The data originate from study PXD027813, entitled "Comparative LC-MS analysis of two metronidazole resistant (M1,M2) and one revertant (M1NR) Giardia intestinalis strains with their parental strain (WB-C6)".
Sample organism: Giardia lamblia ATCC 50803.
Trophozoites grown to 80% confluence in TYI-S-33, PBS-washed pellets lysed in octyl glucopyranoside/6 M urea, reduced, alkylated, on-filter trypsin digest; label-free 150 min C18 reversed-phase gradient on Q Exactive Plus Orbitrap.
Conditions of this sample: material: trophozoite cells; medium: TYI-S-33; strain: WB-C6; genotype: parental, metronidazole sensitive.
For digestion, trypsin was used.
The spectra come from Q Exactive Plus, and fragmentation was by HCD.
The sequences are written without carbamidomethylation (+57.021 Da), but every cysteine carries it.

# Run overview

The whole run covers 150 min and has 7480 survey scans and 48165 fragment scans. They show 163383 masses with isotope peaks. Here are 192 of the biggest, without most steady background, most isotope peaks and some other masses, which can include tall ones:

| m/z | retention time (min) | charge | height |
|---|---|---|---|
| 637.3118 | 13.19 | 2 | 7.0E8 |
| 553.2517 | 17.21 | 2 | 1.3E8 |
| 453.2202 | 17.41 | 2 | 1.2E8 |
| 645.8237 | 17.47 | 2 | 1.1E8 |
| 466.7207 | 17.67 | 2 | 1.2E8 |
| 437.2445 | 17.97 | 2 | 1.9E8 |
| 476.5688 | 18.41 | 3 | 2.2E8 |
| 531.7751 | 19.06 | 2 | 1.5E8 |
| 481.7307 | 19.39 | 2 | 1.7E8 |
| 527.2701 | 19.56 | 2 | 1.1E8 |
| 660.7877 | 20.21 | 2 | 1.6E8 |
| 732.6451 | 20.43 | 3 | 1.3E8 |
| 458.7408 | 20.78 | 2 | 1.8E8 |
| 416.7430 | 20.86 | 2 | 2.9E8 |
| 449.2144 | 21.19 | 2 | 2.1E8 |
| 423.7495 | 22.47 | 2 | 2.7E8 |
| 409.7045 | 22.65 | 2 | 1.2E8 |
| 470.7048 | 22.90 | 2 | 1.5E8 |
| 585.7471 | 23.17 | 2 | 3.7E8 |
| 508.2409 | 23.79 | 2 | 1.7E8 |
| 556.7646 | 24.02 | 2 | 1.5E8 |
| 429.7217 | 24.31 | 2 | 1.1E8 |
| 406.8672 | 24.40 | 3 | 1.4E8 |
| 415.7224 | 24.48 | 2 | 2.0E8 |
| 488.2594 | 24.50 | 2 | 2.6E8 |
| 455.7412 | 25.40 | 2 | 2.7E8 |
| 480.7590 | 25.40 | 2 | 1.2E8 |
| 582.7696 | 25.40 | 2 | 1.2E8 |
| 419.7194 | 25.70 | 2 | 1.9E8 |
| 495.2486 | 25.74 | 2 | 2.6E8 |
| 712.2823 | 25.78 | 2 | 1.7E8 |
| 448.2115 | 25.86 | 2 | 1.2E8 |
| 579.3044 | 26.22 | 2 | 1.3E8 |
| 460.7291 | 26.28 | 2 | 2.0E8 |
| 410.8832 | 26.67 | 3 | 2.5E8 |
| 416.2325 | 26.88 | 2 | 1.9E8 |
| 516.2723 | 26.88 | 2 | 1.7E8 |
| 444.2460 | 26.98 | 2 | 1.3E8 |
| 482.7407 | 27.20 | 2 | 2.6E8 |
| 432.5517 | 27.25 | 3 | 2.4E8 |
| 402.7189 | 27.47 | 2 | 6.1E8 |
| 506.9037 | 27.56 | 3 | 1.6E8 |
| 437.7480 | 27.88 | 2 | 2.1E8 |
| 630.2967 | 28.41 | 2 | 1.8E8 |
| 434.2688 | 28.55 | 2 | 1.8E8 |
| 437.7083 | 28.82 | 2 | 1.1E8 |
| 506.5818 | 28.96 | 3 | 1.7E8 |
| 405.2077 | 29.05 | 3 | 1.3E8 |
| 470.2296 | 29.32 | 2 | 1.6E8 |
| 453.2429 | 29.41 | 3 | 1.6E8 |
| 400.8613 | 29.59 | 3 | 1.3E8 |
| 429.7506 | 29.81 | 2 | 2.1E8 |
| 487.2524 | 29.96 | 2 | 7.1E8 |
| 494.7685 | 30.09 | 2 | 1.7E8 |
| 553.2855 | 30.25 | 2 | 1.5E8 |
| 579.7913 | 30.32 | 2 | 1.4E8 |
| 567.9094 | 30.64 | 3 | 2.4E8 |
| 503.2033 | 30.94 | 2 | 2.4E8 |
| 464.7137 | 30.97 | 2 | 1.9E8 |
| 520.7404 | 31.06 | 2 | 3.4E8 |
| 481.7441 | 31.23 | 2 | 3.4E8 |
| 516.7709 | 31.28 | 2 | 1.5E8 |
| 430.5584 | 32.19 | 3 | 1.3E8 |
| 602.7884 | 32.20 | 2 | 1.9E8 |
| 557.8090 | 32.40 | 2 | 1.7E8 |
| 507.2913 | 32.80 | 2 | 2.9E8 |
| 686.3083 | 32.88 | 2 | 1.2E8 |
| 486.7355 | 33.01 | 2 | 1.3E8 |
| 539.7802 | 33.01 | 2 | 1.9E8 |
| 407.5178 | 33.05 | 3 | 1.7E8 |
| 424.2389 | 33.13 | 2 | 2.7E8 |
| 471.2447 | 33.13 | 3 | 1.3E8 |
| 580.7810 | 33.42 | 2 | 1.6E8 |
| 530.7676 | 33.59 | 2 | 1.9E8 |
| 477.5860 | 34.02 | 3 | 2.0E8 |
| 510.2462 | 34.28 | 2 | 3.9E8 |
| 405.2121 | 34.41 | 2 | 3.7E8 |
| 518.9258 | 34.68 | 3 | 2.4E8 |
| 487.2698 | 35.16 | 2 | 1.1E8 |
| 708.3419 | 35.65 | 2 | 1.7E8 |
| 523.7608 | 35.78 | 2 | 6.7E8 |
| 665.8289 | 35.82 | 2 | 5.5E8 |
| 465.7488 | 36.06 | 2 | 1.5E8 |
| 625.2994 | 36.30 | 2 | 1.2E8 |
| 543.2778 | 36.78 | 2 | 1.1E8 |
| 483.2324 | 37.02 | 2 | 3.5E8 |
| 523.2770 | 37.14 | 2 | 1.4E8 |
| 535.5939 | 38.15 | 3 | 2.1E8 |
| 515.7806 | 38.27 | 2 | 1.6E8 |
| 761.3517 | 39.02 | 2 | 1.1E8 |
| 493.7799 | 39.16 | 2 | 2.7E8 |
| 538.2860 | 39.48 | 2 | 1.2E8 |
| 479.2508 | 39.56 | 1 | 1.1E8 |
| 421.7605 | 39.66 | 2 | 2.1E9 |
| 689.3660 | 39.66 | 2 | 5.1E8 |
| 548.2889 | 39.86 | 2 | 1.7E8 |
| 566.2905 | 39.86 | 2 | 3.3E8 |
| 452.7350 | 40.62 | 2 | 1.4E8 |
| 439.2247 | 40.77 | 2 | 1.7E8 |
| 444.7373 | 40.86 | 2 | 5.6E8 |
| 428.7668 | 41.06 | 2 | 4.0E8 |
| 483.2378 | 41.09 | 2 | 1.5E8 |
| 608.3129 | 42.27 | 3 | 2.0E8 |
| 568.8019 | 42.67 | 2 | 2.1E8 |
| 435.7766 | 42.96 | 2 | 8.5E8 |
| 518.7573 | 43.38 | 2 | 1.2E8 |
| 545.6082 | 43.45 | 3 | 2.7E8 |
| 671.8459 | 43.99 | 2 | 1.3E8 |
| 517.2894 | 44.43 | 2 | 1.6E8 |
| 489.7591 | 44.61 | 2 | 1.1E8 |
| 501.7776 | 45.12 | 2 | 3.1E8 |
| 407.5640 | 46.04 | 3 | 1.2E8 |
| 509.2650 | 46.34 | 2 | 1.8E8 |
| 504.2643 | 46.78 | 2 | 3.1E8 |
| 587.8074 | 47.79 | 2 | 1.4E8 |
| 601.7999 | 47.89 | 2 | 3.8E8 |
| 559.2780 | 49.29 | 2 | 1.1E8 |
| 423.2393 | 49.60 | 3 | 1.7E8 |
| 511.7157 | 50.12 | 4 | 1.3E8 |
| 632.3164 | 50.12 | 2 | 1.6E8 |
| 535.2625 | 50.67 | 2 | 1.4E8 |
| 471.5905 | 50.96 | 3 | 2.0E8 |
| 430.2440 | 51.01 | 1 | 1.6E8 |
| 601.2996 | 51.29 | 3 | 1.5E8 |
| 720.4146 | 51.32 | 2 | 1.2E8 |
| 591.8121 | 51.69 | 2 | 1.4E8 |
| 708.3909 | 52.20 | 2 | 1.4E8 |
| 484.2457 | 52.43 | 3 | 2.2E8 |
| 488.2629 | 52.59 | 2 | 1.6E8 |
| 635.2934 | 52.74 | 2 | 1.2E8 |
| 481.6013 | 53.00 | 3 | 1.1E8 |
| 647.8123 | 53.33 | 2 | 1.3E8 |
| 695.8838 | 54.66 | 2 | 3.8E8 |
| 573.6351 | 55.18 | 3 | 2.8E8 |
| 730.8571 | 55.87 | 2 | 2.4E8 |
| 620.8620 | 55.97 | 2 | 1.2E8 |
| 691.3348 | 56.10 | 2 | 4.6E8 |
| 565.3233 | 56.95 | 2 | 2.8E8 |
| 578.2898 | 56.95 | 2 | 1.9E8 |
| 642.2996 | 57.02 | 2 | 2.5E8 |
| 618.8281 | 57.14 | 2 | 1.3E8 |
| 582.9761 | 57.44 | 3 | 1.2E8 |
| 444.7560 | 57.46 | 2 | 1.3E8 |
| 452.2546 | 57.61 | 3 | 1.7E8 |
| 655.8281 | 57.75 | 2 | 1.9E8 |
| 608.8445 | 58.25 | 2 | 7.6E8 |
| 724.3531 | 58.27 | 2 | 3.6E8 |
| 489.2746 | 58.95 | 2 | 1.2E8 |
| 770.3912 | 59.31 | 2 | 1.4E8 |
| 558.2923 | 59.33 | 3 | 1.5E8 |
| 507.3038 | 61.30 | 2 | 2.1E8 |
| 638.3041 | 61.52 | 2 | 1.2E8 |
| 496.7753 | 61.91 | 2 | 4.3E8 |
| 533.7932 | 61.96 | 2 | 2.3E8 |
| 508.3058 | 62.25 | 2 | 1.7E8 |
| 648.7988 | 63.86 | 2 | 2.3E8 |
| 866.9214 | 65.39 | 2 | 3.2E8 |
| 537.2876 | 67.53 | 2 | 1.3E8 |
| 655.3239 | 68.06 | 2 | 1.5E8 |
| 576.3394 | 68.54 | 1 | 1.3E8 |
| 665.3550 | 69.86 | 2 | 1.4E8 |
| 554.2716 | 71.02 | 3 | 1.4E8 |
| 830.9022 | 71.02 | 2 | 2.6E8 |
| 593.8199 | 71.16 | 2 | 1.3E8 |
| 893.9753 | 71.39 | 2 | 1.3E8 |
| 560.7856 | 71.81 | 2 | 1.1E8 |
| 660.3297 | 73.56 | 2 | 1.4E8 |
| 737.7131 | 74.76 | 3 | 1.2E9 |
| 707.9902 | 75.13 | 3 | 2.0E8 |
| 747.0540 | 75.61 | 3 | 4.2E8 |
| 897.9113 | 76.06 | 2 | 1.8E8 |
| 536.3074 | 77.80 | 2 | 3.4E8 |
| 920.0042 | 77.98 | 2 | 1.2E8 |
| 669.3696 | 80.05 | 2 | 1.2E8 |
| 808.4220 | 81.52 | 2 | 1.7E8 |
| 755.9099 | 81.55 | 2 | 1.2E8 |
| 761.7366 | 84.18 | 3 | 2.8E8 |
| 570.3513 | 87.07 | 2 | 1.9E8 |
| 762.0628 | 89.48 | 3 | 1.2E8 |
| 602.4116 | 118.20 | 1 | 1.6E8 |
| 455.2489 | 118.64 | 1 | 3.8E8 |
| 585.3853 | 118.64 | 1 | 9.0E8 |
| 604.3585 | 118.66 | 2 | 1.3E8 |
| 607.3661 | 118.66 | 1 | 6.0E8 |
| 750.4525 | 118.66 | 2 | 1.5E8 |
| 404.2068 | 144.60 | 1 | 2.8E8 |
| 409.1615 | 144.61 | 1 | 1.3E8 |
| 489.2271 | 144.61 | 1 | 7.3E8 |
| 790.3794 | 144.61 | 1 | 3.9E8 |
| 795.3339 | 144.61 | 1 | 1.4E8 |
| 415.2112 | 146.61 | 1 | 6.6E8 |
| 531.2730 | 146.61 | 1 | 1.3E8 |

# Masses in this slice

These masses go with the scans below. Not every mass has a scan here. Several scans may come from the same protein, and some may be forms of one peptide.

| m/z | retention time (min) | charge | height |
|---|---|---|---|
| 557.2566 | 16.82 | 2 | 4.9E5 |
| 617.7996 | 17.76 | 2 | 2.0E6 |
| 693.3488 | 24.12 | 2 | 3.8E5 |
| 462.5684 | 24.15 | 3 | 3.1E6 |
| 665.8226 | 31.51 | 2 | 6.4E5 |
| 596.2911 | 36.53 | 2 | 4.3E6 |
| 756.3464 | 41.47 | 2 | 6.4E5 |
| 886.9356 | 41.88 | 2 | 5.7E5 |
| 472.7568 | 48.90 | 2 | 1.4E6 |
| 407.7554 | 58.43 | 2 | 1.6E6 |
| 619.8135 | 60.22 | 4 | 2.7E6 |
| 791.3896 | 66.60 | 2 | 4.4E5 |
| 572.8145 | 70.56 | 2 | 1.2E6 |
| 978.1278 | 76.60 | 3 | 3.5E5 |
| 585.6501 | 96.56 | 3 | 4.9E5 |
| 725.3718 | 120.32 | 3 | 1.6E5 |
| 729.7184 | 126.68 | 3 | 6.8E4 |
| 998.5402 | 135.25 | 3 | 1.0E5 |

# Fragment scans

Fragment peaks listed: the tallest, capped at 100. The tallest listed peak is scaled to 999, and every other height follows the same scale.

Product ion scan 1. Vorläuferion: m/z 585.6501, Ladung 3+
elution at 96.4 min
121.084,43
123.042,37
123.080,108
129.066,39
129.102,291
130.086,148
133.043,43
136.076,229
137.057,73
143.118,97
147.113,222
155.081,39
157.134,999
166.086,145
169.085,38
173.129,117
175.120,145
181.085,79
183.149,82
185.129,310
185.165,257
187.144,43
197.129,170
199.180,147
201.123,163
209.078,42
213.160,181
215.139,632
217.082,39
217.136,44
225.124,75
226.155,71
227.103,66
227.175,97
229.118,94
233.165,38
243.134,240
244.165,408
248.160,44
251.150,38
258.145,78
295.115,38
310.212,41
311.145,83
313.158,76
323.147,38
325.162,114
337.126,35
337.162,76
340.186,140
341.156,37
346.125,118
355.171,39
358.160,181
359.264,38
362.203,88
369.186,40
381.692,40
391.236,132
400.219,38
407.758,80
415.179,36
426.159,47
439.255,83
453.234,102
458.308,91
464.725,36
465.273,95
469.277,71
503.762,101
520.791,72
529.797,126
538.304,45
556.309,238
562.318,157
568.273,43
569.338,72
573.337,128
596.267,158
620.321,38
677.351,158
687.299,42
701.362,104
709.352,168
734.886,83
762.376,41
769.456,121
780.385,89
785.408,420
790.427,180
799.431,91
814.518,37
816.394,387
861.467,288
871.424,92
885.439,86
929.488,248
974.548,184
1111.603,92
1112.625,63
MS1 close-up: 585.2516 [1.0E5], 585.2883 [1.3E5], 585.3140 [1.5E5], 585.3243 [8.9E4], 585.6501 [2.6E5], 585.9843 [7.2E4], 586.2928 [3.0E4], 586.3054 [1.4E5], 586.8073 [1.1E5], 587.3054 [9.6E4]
Fragment assignments:
147.113,y1+
248.160,y2+
362.203,y3+
562.318,y5+
677.351,y6+
790.427,y7+
861.467,y8+
974.548,y9+
1111.603,y10+
556.309,y10++
734.886,y13++
785.408,y14++
185.129,b2+
780.385,b7+
129.102,y1-H2O+
130.086,y1-NH3+
762.376,b7-H2O+
381.692,b7-H2O++
157.134,a2+
346.125,TDE internal
358.160,DEL internal
Peptide call: ALTDELHLALDSLNTK at M+1 - confident
Protein: Axoneme-associated protein GASP-180 (GL50803_0013475, A0A644F9I4)

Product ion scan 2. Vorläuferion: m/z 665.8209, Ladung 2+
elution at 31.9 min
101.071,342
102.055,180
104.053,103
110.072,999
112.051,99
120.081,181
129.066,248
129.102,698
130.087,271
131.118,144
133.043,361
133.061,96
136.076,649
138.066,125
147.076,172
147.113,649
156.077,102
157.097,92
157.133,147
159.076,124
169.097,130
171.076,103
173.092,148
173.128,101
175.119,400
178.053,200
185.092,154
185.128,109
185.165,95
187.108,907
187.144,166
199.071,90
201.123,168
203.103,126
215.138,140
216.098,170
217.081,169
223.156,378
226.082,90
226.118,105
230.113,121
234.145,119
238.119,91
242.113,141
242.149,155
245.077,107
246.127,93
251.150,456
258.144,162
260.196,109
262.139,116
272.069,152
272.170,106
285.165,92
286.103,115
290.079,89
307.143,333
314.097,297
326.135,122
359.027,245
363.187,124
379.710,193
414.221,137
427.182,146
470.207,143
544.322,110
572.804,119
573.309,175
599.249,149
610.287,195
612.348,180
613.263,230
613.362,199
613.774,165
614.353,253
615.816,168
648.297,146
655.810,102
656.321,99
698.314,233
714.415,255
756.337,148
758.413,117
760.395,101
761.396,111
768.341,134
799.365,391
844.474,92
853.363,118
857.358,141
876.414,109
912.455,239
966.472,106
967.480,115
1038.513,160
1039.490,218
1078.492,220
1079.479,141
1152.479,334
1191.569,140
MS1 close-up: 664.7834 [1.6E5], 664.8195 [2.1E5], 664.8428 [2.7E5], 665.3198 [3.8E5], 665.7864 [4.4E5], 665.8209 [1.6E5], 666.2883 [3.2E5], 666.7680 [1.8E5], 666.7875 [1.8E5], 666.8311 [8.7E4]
Fragment assignments:
147.113,y1+
262.139,y2+
363.187,y3+
1078.492,y10+
1191.569,y11+
251.150,b2+
853.363,b8+
427.182,b8++
129.102,y1-H2O+
130.087,y1-NH3+
223.156,a2+
655.810,parent-H2O++
102.055,imm(E)
110.072,imm(H)
Peptide call: HLEDESAALTDK at M+2 - leaning
Protein: Axoneme-associated protein GASP-180 (GL50803_0013475, A0A644F9I4), if the peptide is right

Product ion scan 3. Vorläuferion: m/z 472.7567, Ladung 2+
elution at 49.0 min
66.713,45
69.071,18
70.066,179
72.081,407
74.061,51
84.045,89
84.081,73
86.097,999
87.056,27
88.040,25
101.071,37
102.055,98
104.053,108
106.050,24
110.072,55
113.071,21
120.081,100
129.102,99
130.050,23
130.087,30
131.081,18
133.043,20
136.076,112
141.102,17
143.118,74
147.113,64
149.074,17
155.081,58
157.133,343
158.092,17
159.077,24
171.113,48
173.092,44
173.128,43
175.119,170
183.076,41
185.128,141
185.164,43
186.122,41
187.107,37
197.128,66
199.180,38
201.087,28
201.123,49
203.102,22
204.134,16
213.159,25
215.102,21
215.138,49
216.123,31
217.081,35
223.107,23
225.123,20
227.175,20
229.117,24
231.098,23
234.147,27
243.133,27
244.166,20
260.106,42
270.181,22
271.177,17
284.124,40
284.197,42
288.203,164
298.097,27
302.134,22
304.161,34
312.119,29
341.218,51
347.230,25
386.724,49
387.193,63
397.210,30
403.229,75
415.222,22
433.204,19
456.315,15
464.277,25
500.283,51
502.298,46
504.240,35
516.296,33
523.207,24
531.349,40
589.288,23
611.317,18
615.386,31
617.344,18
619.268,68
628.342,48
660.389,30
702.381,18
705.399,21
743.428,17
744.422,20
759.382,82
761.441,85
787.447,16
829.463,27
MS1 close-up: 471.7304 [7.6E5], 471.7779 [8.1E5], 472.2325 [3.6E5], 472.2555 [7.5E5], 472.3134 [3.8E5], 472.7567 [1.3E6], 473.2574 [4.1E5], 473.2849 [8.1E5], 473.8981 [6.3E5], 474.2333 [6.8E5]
Fragment assignments:
175.119,y1+
288.203,y2+
403.229,y3+
502.298,y4+
615.386,y5+
744.422,y6+
201.087,b2+
158.092,y1-NH3+
271.177,y2-NH3+
183.076,b2-H2O+
312.119,b3-H2O+
102.055,a1+
173.092,a2+
302.134,a3+
72.081,imm(V)
84.045,imm(E-H2O)
86.097,imm(L/I)
88.040,imm(D)
Peptide call: EAELVDIR - confident
Protein: Axoneme-associated protein GASP-180 (GL50803_0013475, A0A644F9I4)

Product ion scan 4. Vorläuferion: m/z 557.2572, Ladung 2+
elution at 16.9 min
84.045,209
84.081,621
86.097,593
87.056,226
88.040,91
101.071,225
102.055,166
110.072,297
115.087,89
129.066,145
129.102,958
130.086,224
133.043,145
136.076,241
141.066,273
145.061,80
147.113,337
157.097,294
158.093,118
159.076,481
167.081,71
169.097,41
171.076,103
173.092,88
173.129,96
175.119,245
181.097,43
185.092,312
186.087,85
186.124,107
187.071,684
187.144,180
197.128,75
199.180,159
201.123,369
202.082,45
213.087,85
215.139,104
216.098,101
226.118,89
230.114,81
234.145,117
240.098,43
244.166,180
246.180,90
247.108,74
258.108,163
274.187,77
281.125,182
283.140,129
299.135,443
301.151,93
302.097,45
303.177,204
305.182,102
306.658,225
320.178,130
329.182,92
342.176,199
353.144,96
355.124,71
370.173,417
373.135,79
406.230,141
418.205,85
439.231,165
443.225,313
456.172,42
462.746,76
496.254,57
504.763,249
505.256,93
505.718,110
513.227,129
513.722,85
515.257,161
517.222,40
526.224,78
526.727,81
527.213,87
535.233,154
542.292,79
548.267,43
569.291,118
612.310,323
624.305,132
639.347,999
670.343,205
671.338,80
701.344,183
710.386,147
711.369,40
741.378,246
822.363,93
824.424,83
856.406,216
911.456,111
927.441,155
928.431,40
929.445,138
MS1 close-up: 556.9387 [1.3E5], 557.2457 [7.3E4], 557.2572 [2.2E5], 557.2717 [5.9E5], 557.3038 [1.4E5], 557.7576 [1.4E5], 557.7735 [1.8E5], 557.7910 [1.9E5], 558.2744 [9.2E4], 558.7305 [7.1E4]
Fragment assignments:
147.113,y1+
234.145,y2+
305.182,y3+
406.230,y4+
569.291,y5+
670.343,y6+
741.378,y7+
856.406,y8+
927.441,y9+
187.071,b2+
258.108,b3+
373.135,b4+
129.102,y1-H2O+
130.086,y1-NH3+
513.227,y10-NH3++
240.098,b3-H2O+
355.124,b4-H2O+
527.213,b6-H2O+
159.076,a2+
230.114,a3+
302.097,DAD internal
84.081,imm(K-NH3)
88.040,imm(D)
136.076,imm(Y)
Peptide call: ADADATYTASK - confident
Protein: Axoneme-associated protein GASP-180 (GL50803_0013475, A0A644F9I4)

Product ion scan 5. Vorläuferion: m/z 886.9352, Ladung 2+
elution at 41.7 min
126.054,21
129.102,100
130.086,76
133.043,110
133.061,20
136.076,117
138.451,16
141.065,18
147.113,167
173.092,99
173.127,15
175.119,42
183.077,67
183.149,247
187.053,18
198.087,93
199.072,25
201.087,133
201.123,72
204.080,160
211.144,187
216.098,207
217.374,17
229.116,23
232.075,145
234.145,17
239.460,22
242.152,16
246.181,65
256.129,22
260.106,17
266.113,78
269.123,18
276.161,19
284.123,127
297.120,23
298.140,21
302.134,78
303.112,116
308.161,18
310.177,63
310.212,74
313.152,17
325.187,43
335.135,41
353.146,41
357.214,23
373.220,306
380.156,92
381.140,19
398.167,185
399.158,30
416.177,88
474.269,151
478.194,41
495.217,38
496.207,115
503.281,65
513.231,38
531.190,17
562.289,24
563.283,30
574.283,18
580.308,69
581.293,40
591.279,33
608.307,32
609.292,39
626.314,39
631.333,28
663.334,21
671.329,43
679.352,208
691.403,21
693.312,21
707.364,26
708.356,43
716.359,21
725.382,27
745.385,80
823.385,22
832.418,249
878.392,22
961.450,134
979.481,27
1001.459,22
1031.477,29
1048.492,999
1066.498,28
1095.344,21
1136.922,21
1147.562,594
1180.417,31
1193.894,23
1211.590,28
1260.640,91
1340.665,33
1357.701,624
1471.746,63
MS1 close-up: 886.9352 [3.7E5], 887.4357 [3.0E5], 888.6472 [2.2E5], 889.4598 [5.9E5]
Fragment assignments:
147.113,y1+
246.181,y2+
503.281,y4+
745.385,y6+
832.418,y7+
961.450,y8+
1048.492,y9+
1147.562,y10+
574.283,y10++
1260.640,y11+
1357.701,y12+
679.352,y12++
1471.746,y13+
201.087,b2+
302.134,b3+
416.177,b4+
513.231,b5+
626.314,b6+
725.382,b7+
129.102,y1-H2O+
130.086,y1-NH3+
357.214,y3-H2O+
1340.665,y12-NH3+
183.077,b2-H2O+
284.123,b3-H2O+
398.167,b4-H2O+
495.217,b5-H2O+
496.207,b5-NH3+
608.307,b6-H2O+
609.292,b6-NH3+
708.356,b7-NH3+
173.092,a2+
183.149,PI-CO internal
198.087,TN-H2O internal
201.123,EV-CO internal
211.144,PI internal
216.098,TN internal
229.116,EV internal
310.212,PIV internal
313.152,TNP internal
325.187,NPI internal
Peptide call: EATNPIVSESNQQEVK - confident
Protein: Uncharacterized protein (GL50803_0038275, A8BX46)

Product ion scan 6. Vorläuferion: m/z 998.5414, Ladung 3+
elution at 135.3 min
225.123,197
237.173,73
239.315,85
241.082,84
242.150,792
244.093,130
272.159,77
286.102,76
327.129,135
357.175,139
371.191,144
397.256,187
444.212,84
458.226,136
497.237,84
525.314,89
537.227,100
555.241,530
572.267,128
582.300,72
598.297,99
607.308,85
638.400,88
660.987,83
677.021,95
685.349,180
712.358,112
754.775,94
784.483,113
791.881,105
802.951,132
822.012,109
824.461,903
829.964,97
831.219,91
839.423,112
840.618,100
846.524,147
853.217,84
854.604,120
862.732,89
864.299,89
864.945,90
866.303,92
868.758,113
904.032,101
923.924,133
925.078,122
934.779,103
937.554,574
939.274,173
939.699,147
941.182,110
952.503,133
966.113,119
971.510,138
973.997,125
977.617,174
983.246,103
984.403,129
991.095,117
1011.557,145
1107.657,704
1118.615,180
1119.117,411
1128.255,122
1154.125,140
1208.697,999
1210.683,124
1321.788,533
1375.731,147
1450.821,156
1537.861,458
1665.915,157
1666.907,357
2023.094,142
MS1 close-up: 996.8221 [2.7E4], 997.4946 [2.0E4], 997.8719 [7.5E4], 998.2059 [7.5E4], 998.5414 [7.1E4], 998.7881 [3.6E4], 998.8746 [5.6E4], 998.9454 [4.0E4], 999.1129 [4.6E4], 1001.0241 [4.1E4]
Fragment assignments:
397.256,y3+
525.314,y4+
638.400,y5+
824.461,y7+
937.554,y8+
1107.657,y10+
1208.697,y11+
1321.788,y12+
1450.821,y13+
1537.861,y14+
1665.915,y15+
1011.557,y18++
1118.615,y20++
1154.125,y21++
1210.683,y22++
1375.731,y25++
242.150,b2+
371.191,b3+
458.226,b4+
572.267,b5+
685.349,b6+
225.123,b2-NH3+
555.241,b5-NH3+
839.423,b8-H2O+
952.503,b9-H2O+
244.093,DQ internal
272.159,ITG internal
357.175,IDQ internal
444.212,ESNL internal
1119.117,y20++ isotope
1666.907,y15+ isotope
Peptide call: IQESNLATIDQLQSEITGLLGEIQHLK at M+2 - confident
Protein: Axoneme-associated protein GASP-180 (GL50803_0013475, A0A644F9I4)

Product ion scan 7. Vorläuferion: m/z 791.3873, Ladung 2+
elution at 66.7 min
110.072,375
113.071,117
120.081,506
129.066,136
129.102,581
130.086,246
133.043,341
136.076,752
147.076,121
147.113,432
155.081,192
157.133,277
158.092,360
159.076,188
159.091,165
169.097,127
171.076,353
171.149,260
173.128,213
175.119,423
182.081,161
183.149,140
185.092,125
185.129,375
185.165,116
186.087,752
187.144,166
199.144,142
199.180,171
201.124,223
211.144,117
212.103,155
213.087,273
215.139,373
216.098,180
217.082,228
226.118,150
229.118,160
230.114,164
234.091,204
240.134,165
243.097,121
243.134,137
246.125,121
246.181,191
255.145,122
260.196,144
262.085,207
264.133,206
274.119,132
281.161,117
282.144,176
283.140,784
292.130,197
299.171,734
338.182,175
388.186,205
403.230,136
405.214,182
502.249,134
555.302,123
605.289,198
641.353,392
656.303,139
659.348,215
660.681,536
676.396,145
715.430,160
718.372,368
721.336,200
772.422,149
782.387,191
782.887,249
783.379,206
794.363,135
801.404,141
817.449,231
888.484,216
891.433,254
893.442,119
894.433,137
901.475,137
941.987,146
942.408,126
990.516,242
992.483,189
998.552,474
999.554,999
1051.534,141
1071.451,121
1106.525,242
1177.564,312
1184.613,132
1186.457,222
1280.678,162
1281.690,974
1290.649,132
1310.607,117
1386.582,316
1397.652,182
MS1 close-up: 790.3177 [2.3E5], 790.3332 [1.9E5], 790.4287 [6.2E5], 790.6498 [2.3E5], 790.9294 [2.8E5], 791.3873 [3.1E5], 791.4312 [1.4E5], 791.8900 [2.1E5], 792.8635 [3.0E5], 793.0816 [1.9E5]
Fragment assignments:
175.119,y1+
721.336,y6+
891.433,y8+
992.483,y9+
1106.525,y10+
1177.564,y11+
1290.649,y12+
292.130,b2+
405.214,b3+
158.092,y1-NH3+
274.119,b2-H2O+
388.186,b3-NH3+
264.133,a2+
782.387,parent-H2O++
133.043,imm(C(cam))
136.076,imm(Y)
782.887,parent-H2O++ isotope
Peptide call: QYLANTVASLDACR - fairly confident
Protein: Axoneme-associated protein GASP-180 (GL50803_0013475, A0A644F9I4)

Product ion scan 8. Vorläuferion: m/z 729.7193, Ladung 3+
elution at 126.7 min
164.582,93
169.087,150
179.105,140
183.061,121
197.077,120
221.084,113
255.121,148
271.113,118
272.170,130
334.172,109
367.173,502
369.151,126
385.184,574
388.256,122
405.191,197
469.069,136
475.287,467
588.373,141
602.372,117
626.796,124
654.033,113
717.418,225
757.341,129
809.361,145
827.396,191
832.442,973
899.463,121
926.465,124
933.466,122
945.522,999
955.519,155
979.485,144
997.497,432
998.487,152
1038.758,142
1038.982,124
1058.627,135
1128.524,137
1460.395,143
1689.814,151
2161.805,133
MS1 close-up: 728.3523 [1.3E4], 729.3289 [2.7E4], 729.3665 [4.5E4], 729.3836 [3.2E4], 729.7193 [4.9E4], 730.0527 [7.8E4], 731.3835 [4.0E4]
Fragment assignments:
388.256,y3+
475.287,y4+
588.373,y5+
717.418,y6+
832.442,y7+
945.522,y8+
1058.627,y9+
827.396,b8+
926.465,b9+
997.497,b10+
1128.524,b11+
979.485,b10-H2O+
Peptide call: APVDQSQTVAMLLDEISQLK at M+1 - confident
Protein: Axoneme-associated protein GASP-180 (GL50803_0013475, A0A644F9I4)

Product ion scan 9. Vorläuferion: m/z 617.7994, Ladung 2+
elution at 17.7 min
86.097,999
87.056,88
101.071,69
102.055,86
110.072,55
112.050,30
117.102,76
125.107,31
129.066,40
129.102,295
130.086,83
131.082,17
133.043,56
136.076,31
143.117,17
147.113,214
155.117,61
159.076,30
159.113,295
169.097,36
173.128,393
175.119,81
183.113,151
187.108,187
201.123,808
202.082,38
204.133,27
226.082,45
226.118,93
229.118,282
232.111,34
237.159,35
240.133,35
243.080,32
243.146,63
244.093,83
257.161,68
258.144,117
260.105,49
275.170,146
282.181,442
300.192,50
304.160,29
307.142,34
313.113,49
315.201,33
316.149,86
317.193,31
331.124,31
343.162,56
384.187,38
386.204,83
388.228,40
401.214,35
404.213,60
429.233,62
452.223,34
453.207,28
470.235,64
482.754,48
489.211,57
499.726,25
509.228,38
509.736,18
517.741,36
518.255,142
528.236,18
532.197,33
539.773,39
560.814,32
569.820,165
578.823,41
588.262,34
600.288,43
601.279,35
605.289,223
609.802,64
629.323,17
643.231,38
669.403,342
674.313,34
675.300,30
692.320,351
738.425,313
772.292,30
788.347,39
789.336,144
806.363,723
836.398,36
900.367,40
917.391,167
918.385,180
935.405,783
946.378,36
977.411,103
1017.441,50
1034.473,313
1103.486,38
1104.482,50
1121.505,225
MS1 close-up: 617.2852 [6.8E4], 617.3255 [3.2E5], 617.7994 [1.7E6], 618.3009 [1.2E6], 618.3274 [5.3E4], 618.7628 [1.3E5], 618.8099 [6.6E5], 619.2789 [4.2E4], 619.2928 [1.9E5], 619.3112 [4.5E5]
Fragment assignments:
147.113,y1+
275.170,y2+
404.213,y3+
518.255,y4+
605.289,y5+
692.320,y6+
806.363,y7+
935.405,y8+
1034.473,y9+
517.741,y9++
1121.505,y10+
201.123,b2+
300.192,b3+
429.233,b4+
129.102,y1-H2O+
130.086,y1-NH3+
257.161,y2-H2O+
258.144,y2-NH3+
386.204,y3-H2O+
588.262,y5-NH3+
674.313,y6-H2O+
675.300,y6-NH3+
788.347,y7-H2O+
789.336,y7-NH3+
917.391,y8-H2O+
918.385,y8-NH3+
1017.441,y9-NH3+
509.228,y9-NH3++
1103.486,y10-H2O+
1104.482,y10-NH3+
183.113,b2-H2O+
282.181,b3-H2O+
173.128,a2+
159.113,SV-CO internal
169.097,SV-H2O internal
187.108,SV internal
202.082,NS internal
226.082,EN-H2O internal
229.118,VE internal
244.093,EN internal
313.113,ENS-H2O internal
316.149,SVE internal
331.124,ENS internal
343.162,VEN internal
86.097,imm(L/I)
87.056,imm(N)
101.071,imm(Q)
102.055,imm(E)
Peptide call: LSVENSSNEQK - confident
Protein: Axoneme-associated protein GASP-180 (GL50803_0013475, A0A644F9I4)

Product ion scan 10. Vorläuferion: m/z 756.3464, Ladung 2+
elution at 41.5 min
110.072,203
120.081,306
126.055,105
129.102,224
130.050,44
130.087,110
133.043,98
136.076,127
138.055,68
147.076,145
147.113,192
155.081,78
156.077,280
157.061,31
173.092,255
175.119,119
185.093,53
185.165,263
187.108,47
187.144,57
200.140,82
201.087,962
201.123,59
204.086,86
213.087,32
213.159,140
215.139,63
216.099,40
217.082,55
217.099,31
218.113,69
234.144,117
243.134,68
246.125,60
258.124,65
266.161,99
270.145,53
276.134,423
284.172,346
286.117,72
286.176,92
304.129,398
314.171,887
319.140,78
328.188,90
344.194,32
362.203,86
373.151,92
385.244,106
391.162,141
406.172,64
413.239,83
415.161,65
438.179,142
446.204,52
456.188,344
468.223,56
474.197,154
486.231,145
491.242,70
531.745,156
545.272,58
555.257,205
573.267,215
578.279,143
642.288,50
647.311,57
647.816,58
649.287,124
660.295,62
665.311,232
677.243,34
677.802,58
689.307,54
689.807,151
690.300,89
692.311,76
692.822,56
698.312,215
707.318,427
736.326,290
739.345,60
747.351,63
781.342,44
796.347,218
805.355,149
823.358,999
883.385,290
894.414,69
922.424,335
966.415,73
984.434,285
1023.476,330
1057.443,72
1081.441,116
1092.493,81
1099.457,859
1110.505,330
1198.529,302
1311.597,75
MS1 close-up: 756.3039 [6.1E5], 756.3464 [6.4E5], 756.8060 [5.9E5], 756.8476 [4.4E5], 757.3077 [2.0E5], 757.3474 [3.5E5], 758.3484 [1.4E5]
Fragment assignments:
147.113,y1+
234.144,y2+
362.203,y3+
491.242,y4+
578.279,y5+
665.311,y6+
796.347,y7+
883.385,y8+
984.434,y9+
1099.457,y10+
1198.529,y11+
1311.597,y12+
201.087,b2+
314.171,b3+
413.239,b4+
129.102,y1-H2O+
130.087,y1-NH3+
344.194,y3-H2O+
966.415,y9-H2O+
1081.441,y10-H2O+
173.092,a2+
286.176,a3+
385.244,a4+
747.351,parent-H2O++
328.188,LVD internal
Peptide call: AELVDTSMSSEQSK - confident
Protein: Axoneme-associated protein GASP-180 (GL50803_0013475, A0A644F9I4)

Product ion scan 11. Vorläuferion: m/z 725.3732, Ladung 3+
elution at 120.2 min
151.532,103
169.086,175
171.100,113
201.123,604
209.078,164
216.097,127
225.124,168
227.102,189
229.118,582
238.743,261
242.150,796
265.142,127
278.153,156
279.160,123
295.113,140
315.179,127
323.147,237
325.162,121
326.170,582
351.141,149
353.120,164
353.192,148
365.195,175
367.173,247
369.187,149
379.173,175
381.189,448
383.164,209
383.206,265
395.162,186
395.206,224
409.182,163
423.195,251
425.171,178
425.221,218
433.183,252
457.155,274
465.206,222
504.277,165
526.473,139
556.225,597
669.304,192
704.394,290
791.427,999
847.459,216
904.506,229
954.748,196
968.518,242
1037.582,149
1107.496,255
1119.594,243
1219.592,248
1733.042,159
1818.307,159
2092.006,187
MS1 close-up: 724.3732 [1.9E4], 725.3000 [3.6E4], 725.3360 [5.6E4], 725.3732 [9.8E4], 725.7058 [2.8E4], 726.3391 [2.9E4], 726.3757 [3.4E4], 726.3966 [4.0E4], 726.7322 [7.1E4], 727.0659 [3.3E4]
Fragment assignments:
504.277,y4+
704.394,y6+
791.427,y7+
904.506,y8+
1119.594,y10+
457.155,b4+
556.225,b5+
669.304,b6+
326.170,PEV internal
Peptide call: DDPEVISGLQSQLSSLLSER at M+1 - fairly confident
Protein: Axoneme-associated protein GASP-180 (GL50803_0013475, A0A644F9I4)

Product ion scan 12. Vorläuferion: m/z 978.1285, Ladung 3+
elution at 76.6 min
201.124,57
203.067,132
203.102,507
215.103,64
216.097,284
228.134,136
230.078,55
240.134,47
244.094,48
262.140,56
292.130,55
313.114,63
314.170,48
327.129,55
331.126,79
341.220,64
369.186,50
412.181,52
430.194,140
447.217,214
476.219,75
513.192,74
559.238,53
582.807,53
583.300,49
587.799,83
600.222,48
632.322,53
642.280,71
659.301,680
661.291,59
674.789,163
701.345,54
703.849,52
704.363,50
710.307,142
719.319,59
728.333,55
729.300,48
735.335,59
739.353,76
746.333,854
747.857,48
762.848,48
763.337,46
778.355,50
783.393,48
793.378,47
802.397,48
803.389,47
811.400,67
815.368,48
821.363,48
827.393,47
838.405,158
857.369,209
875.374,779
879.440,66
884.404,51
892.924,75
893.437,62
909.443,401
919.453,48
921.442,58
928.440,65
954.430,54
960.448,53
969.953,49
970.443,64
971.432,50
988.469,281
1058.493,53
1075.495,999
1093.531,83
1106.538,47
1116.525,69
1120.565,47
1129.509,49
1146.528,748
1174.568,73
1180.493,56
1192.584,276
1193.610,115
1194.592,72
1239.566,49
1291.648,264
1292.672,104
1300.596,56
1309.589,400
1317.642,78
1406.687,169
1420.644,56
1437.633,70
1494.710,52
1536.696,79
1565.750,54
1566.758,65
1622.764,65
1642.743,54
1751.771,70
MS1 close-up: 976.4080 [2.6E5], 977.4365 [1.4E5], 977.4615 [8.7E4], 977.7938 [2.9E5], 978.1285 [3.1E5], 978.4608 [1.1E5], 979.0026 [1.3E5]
Fragment assignments:
262.140,y2+
447.217,y4+
659.301,y6+
746.333,y7+
875.374,y8+
988.469,y9+
1075.495,y10+
1146.528,y11+
1309.589,y12+
1437.633,y13+
719.319,y13++
762.848,y14++
701.345,b7+
838.405,b8+
909.443,b9+
1093.531,b11+
1192.584,b12+
1291.648,b13+
1406.687,b14+
703.849,b14++
811.400,b16++
892.924,b17++
928.440,b18++
430.194,y4-NH3+
642.280,y6-NH3+
729.300,y7-NH3+
857.369,y8-H2O+
970.443,y9-H2O+
971.432,y9-NH3+
1129.509,y11-NH3+
1420.644,y13-NH3+
954.430,y18-NH3++
1174.568,b12-H2O+
587.799,b12-H2O++
802.397,b16-H2O++
884.404,b17-NH3++
919.453,b18-H2O++
201.124,SL internal
203.067,DS internal
215.103,VD internal
216.097,SQ internal
230.078,DN internal
244.094,QD internal
292.130,QY internal
313.114,SQD-H2O internal
314.170,VVD internal
327.129,PDN internal
331.126,SQD internal
513.192,PDNAD internal
Peptide call: GSQDSLLHAPSVVDSQYASLESPDNADK at M+2 - confident
Protein: Axoneme-associated protein GASP-180 (GL50803_0013475, A0A644F9I4)

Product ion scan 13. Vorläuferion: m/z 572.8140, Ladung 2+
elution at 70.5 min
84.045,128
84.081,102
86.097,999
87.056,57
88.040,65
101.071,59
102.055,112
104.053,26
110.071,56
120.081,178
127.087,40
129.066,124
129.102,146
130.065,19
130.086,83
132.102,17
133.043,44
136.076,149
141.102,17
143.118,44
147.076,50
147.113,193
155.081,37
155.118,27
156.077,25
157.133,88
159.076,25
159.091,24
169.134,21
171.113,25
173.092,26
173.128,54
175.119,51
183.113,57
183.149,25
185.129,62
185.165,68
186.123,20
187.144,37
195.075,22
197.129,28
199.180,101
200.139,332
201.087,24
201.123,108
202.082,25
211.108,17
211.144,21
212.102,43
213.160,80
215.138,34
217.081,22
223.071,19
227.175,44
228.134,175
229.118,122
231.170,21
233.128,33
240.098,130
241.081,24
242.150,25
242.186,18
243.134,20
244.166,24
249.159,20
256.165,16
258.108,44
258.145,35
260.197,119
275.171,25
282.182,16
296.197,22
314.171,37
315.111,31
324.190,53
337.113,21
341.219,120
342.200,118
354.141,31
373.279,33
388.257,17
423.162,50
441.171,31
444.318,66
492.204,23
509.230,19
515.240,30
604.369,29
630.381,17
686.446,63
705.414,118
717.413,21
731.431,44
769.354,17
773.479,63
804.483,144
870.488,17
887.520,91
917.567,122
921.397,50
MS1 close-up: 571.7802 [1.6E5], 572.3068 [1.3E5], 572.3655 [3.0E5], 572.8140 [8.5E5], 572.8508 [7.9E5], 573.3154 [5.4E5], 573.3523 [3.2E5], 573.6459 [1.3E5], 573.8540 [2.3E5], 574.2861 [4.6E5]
Fragment assignments:
147.113,y1+
260.197,y2+
373.279,y3+
444.318,y4+
686.446,y6+
773.479,y7+
887.520,y8+
258.108,b2+
129.102,y1-H2O+
130.086,y1-NH3+
242.186,y2-H2O+
870.488,y8-NH3+
240.098,b2-H2O+
241.081,b2-NH3+
354.141,b3-H2O+
441.171,b4-H2O+
102.055,a1+
314.171,LEA internal
84.045,imm(E-H2O)
84.081,imm(K-NH3)
86.097,imm(L/I)
87.056,imm(N)
101.071,imm(Q)
Peptide call: EQNSLEALLK - confident
Protein: Axoneme-associated protein GASP-180 (GL50803_0013475, A0A644F9I4)

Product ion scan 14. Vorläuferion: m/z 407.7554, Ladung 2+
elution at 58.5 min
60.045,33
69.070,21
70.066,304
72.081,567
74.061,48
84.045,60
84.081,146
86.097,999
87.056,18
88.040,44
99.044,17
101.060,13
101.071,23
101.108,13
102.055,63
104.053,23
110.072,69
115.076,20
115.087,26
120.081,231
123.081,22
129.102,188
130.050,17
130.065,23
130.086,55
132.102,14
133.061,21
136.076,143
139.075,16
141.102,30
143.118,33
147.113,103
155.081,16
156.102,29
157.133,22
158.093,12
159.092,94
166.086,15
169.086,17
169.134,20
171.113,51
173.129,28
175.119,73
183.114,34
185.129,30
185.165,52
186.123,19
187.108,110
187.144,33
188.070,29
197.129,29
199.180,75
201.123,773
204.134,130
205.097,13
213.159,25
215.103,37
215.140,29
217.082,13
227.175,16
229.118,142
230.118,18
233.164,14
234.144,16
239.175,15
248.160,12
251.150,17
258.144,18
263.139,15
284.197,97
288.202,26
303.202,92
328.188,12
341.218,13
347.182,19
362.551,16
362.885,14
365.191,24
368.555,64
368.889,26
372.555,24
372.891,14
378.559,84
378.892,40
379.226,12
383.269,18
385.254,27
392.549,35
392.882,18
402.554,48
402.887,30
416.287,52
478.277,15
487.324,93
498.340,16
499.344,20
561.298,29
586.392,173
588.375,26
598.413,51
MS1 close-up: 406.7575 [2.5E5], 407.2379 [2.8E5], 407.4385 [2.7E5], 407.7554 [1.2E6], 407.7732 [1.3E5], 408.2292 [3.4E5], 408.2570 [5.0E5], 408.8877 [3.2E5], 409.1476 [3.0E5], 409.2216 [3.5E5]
Fragment assignments:
147.113,y1+
204.134,y2+
303.202,y3+
416.287,y4+
487.324,y5+
586.392,y6+
229.118,b2+
328.188,b3+
129.102,y1-H2O+
130.086,y1-NH3+
186.123,y2-H2O+
187.108,y2-NH3+
88.040,a1+
201.123,a2+
143.118,VA-CO internal
157.133,AL-CO internal
171.113,VA internal
185.129,AL internal
185.165,IV-CO internal
213.159,IV internal
284.197,IVA internal
341.218,ALVG internal
72.081,imm(V)
84.081,imm(K-NH3)
86.097,imm(L/I)
101.108,imm(K)
Peptide call: DIVALVGK - confident
Protein: Axoneme-associated protein GASP-180 (GL50803_0013475, A0A644F9I4)

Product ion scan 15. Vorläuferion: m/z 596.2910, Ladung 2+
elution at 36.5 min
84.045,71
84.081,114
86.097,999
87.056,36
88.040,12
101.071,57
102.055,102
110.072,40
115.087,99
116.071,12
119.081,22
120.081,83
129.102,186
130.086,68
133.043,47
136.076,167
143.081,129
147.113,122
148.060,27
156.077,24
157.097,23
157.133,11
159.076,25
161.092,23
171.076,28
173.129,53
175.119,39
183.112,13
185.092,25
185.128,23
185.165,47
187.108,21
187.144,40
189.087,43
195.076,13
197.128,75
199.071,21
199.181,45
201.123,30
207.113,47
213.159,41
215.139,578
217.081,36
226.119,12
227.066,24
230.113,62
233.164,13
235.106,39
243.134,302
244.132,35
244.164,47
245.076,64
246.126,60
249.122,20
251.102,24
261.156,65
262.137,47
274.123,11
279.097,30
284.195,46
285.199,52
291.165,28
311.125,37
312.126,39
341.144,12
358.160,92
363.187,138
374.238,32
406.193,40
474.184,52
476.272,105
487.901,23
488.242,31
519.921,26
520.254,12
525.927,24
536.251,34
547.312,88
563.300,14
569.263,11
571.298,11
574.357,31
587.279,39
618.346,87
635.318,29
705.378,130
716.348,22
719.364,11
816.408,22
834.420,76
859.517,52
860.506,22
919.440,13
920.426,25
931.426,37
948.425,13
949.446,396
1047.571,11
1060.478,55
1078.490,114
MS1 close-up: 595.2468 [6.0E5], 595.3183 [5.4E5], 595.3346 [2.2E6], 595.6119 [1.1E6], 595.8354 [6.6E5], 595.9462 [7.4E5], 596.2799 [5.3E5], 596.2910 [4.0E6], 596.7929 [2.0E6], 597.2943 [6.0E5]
Fragment assignments:
147.113,y1+
262.137,y2+
363.187,y3+
476.272,y4+
547.312,y5+
618.346,y6+
705.378,y7+
834.420,y8+
949.446,y9+
1078.490,y10+
243.134,b2+
358.160,b3+
129.102,y1-H2O+
130.086,y1-NH3+
244.132,y2-H2O+
816.408,y8-H2O+
1060.478,y10-H2O+
215.139,a2+
115.087,AA-CO internal
143.081,AA internal
157.133,AL-CO internal
159.076,SA internal
185.128,AL internal
189.087,ES-CO internal
199.071,ES-H2O internal
217.081,ES internal
227.066,ED-H2O internal
230.113,SAA internal
245.076,ED internal
84.045,imm(E-H2O)
84.081,imm(K-NH3)
86.097,imm(L/I)
88.040,imm(D)
102.055,imm(E)
Peptide call: LEDESAALTDK - confident
Protein: Axoneme-associated protein GASP-180 (GL50803_0013475, A0A644F9I4)

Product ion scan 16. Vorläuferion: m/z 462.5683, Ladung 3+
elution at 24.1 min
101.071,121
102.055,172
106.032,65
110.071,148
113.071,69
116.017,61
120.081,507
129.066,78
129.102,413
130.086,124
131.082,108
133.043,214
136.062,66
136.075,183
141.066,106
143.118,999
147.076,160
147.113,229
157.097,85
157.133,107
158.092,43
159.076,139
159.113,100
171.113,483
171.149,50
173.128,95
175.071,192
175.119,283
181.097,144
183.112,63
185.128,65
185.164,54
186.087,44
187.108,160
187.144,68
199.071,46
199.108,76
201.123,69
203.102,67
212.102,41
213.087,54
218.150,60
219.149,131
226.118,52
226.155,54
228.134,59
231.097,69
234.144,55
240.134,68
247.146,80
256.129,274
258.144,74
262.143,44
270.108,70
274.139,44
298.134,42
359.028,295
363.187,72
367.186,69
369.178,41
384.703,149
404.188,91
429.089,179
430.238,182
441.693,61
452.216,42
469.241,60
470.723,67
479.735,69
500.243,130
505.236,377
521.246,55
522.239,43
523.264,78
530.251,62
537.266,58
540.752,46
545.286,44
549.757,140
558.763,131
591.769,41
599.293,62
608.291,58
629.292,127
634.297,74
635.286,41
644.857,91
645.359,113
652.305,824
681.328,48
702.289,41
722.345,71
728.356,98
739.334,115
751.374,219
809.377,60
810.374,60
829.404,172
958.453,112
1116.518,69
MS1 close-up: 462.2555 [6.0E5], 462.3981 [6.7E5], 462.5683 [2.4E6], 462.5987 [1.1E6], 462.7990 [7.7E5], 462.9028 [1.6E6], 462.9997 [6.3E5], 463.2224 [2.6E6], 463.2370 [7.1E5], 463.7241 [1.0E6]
Fragment assignments:
147.113,y1+
262.143,y2+
363.187,y3+
500.243,y4+
629.292,y5+
728.356,y6+
829.404,y7+
958.453,y8+
479.735,y8++
530.251,y9++
1116.518,y10+
558.763,y10++
608.291,y11++
171.113,b2+
129.102,y1-H2O+
130.086,y1-NH3+
470.723,y8-H2O++
521.246,y9-H2O++
549.757,y10-H2O++
599.293,y11-H2O++
143.118,a2+
240.134,VGT-H2O internal
258.144,VGT internal
102.055,imm(E)
110.071,imm(H)
Peptide call: AVVGTETVEHTDK - confident
Protein: Cilia- and flagella-associated protein 206 (GL50803_0010875, A0A644F3X5)

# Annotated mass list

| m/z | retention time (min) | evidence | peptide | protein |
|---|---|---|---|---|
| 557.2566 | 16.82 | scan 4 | ADADATYTASK | Axoneme-associated protein GASP-180 (A0A644F9I4) |
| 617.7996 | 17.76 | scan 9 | LSVENSSNEQK | Axoneme-associated protein GASP-180 (A0A644F9I4) |
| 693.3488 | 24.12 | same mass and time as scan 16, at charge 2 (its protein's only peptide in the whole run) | AVVGTETVEHTDK | Cilia- and flagella-associated protein 206 (A0A644F3X5) (rests on one peptide) |
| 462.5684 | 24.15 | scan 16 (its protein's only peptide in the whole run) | AVVGTETVEHTDK | Cilia- and flagella-associated protein 206 (A0A644F3X5) (rests on one peptide) |
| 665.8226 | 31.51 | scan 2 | HLEDESAALTDK at M+2 (uncertain) | Axoneme-associated protein GASP-180 (A0A644F9I4), if the peptide is right |
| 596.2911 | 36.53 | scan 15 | LEDESAALTDK | Axoneme-associated protein GASP-180 (A0A644F9I4) |
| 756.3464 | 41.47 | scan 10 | AELVDTSMSSEQSK | Axoneme-associated protein GASP-180 (A0A644F9I4) |
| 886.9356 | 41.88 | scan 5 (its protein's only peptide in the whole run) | EATNPIVSESNQQEVK | Uncharacterized protein (A8BX46) (rests on one peptide) |
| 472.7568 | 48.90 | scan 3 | EAELVDIR | Axoneme-associated protein GASP-180 (A0A644F9I4) |
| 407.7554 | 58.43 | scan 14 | DIVALVGK | Axoneme-associated protein GASP-180 (A0A644F9I4) |
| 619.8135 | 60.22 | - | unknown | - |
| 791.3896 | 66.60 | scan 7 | QYLANTVASLDACR | Axoneme-associated protein GASP-180 (A0A644F9I4) |
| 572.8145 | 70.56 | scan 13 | EQNSLEALLK | Axoneme-associated protein GASP-180 (A0A644F9I4) |
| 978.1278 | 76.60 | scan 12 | GSQDSLLHAPSVVDSQYASLESPDNADK at M+2 | Axoneme-associated protein GASP-180 (A0A644F9I4) |
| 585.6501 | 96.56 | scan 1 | ALTDELHLALDSLNTK at M+1 | Axoneme-associated protein GASP-180 (A0A644F9I4) |
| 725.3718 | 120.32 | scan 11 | DDPEVISGLQSQLSSLLSER at M+1 | Axoneme-associated protein GASP-180 (A0A644F9I4) |
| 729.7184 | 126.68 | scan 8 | APVDQSQTVAMLLDEISQLK at M+1 | Axoneme-associated protein GASP-180 (A0A644F9I4) |
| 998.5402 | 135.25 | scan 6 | IQESNLATIDQLQSEITGLLGEIQHLK at M+2 | Axoneme-associated protein GASP-180 (A0A644F9I4) |

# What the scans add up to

- Scans 1, 3, 4, 6, 7, 8, 9, 10, 11, 12, 13, 14 and 15: 13 peptides of Axoneme-associated protein GASP-180 (GL50803_0013475, A0A644F9I4). These scans cover residues 397-410, 531-557, 657-666, 697-704, 710-720, 736-746, 785-798, 838-857, 873-900, 910-925, 1015-1034, 1040-1047 and 1065-1075 of its 8035 residues. Scan 2 may belong here too.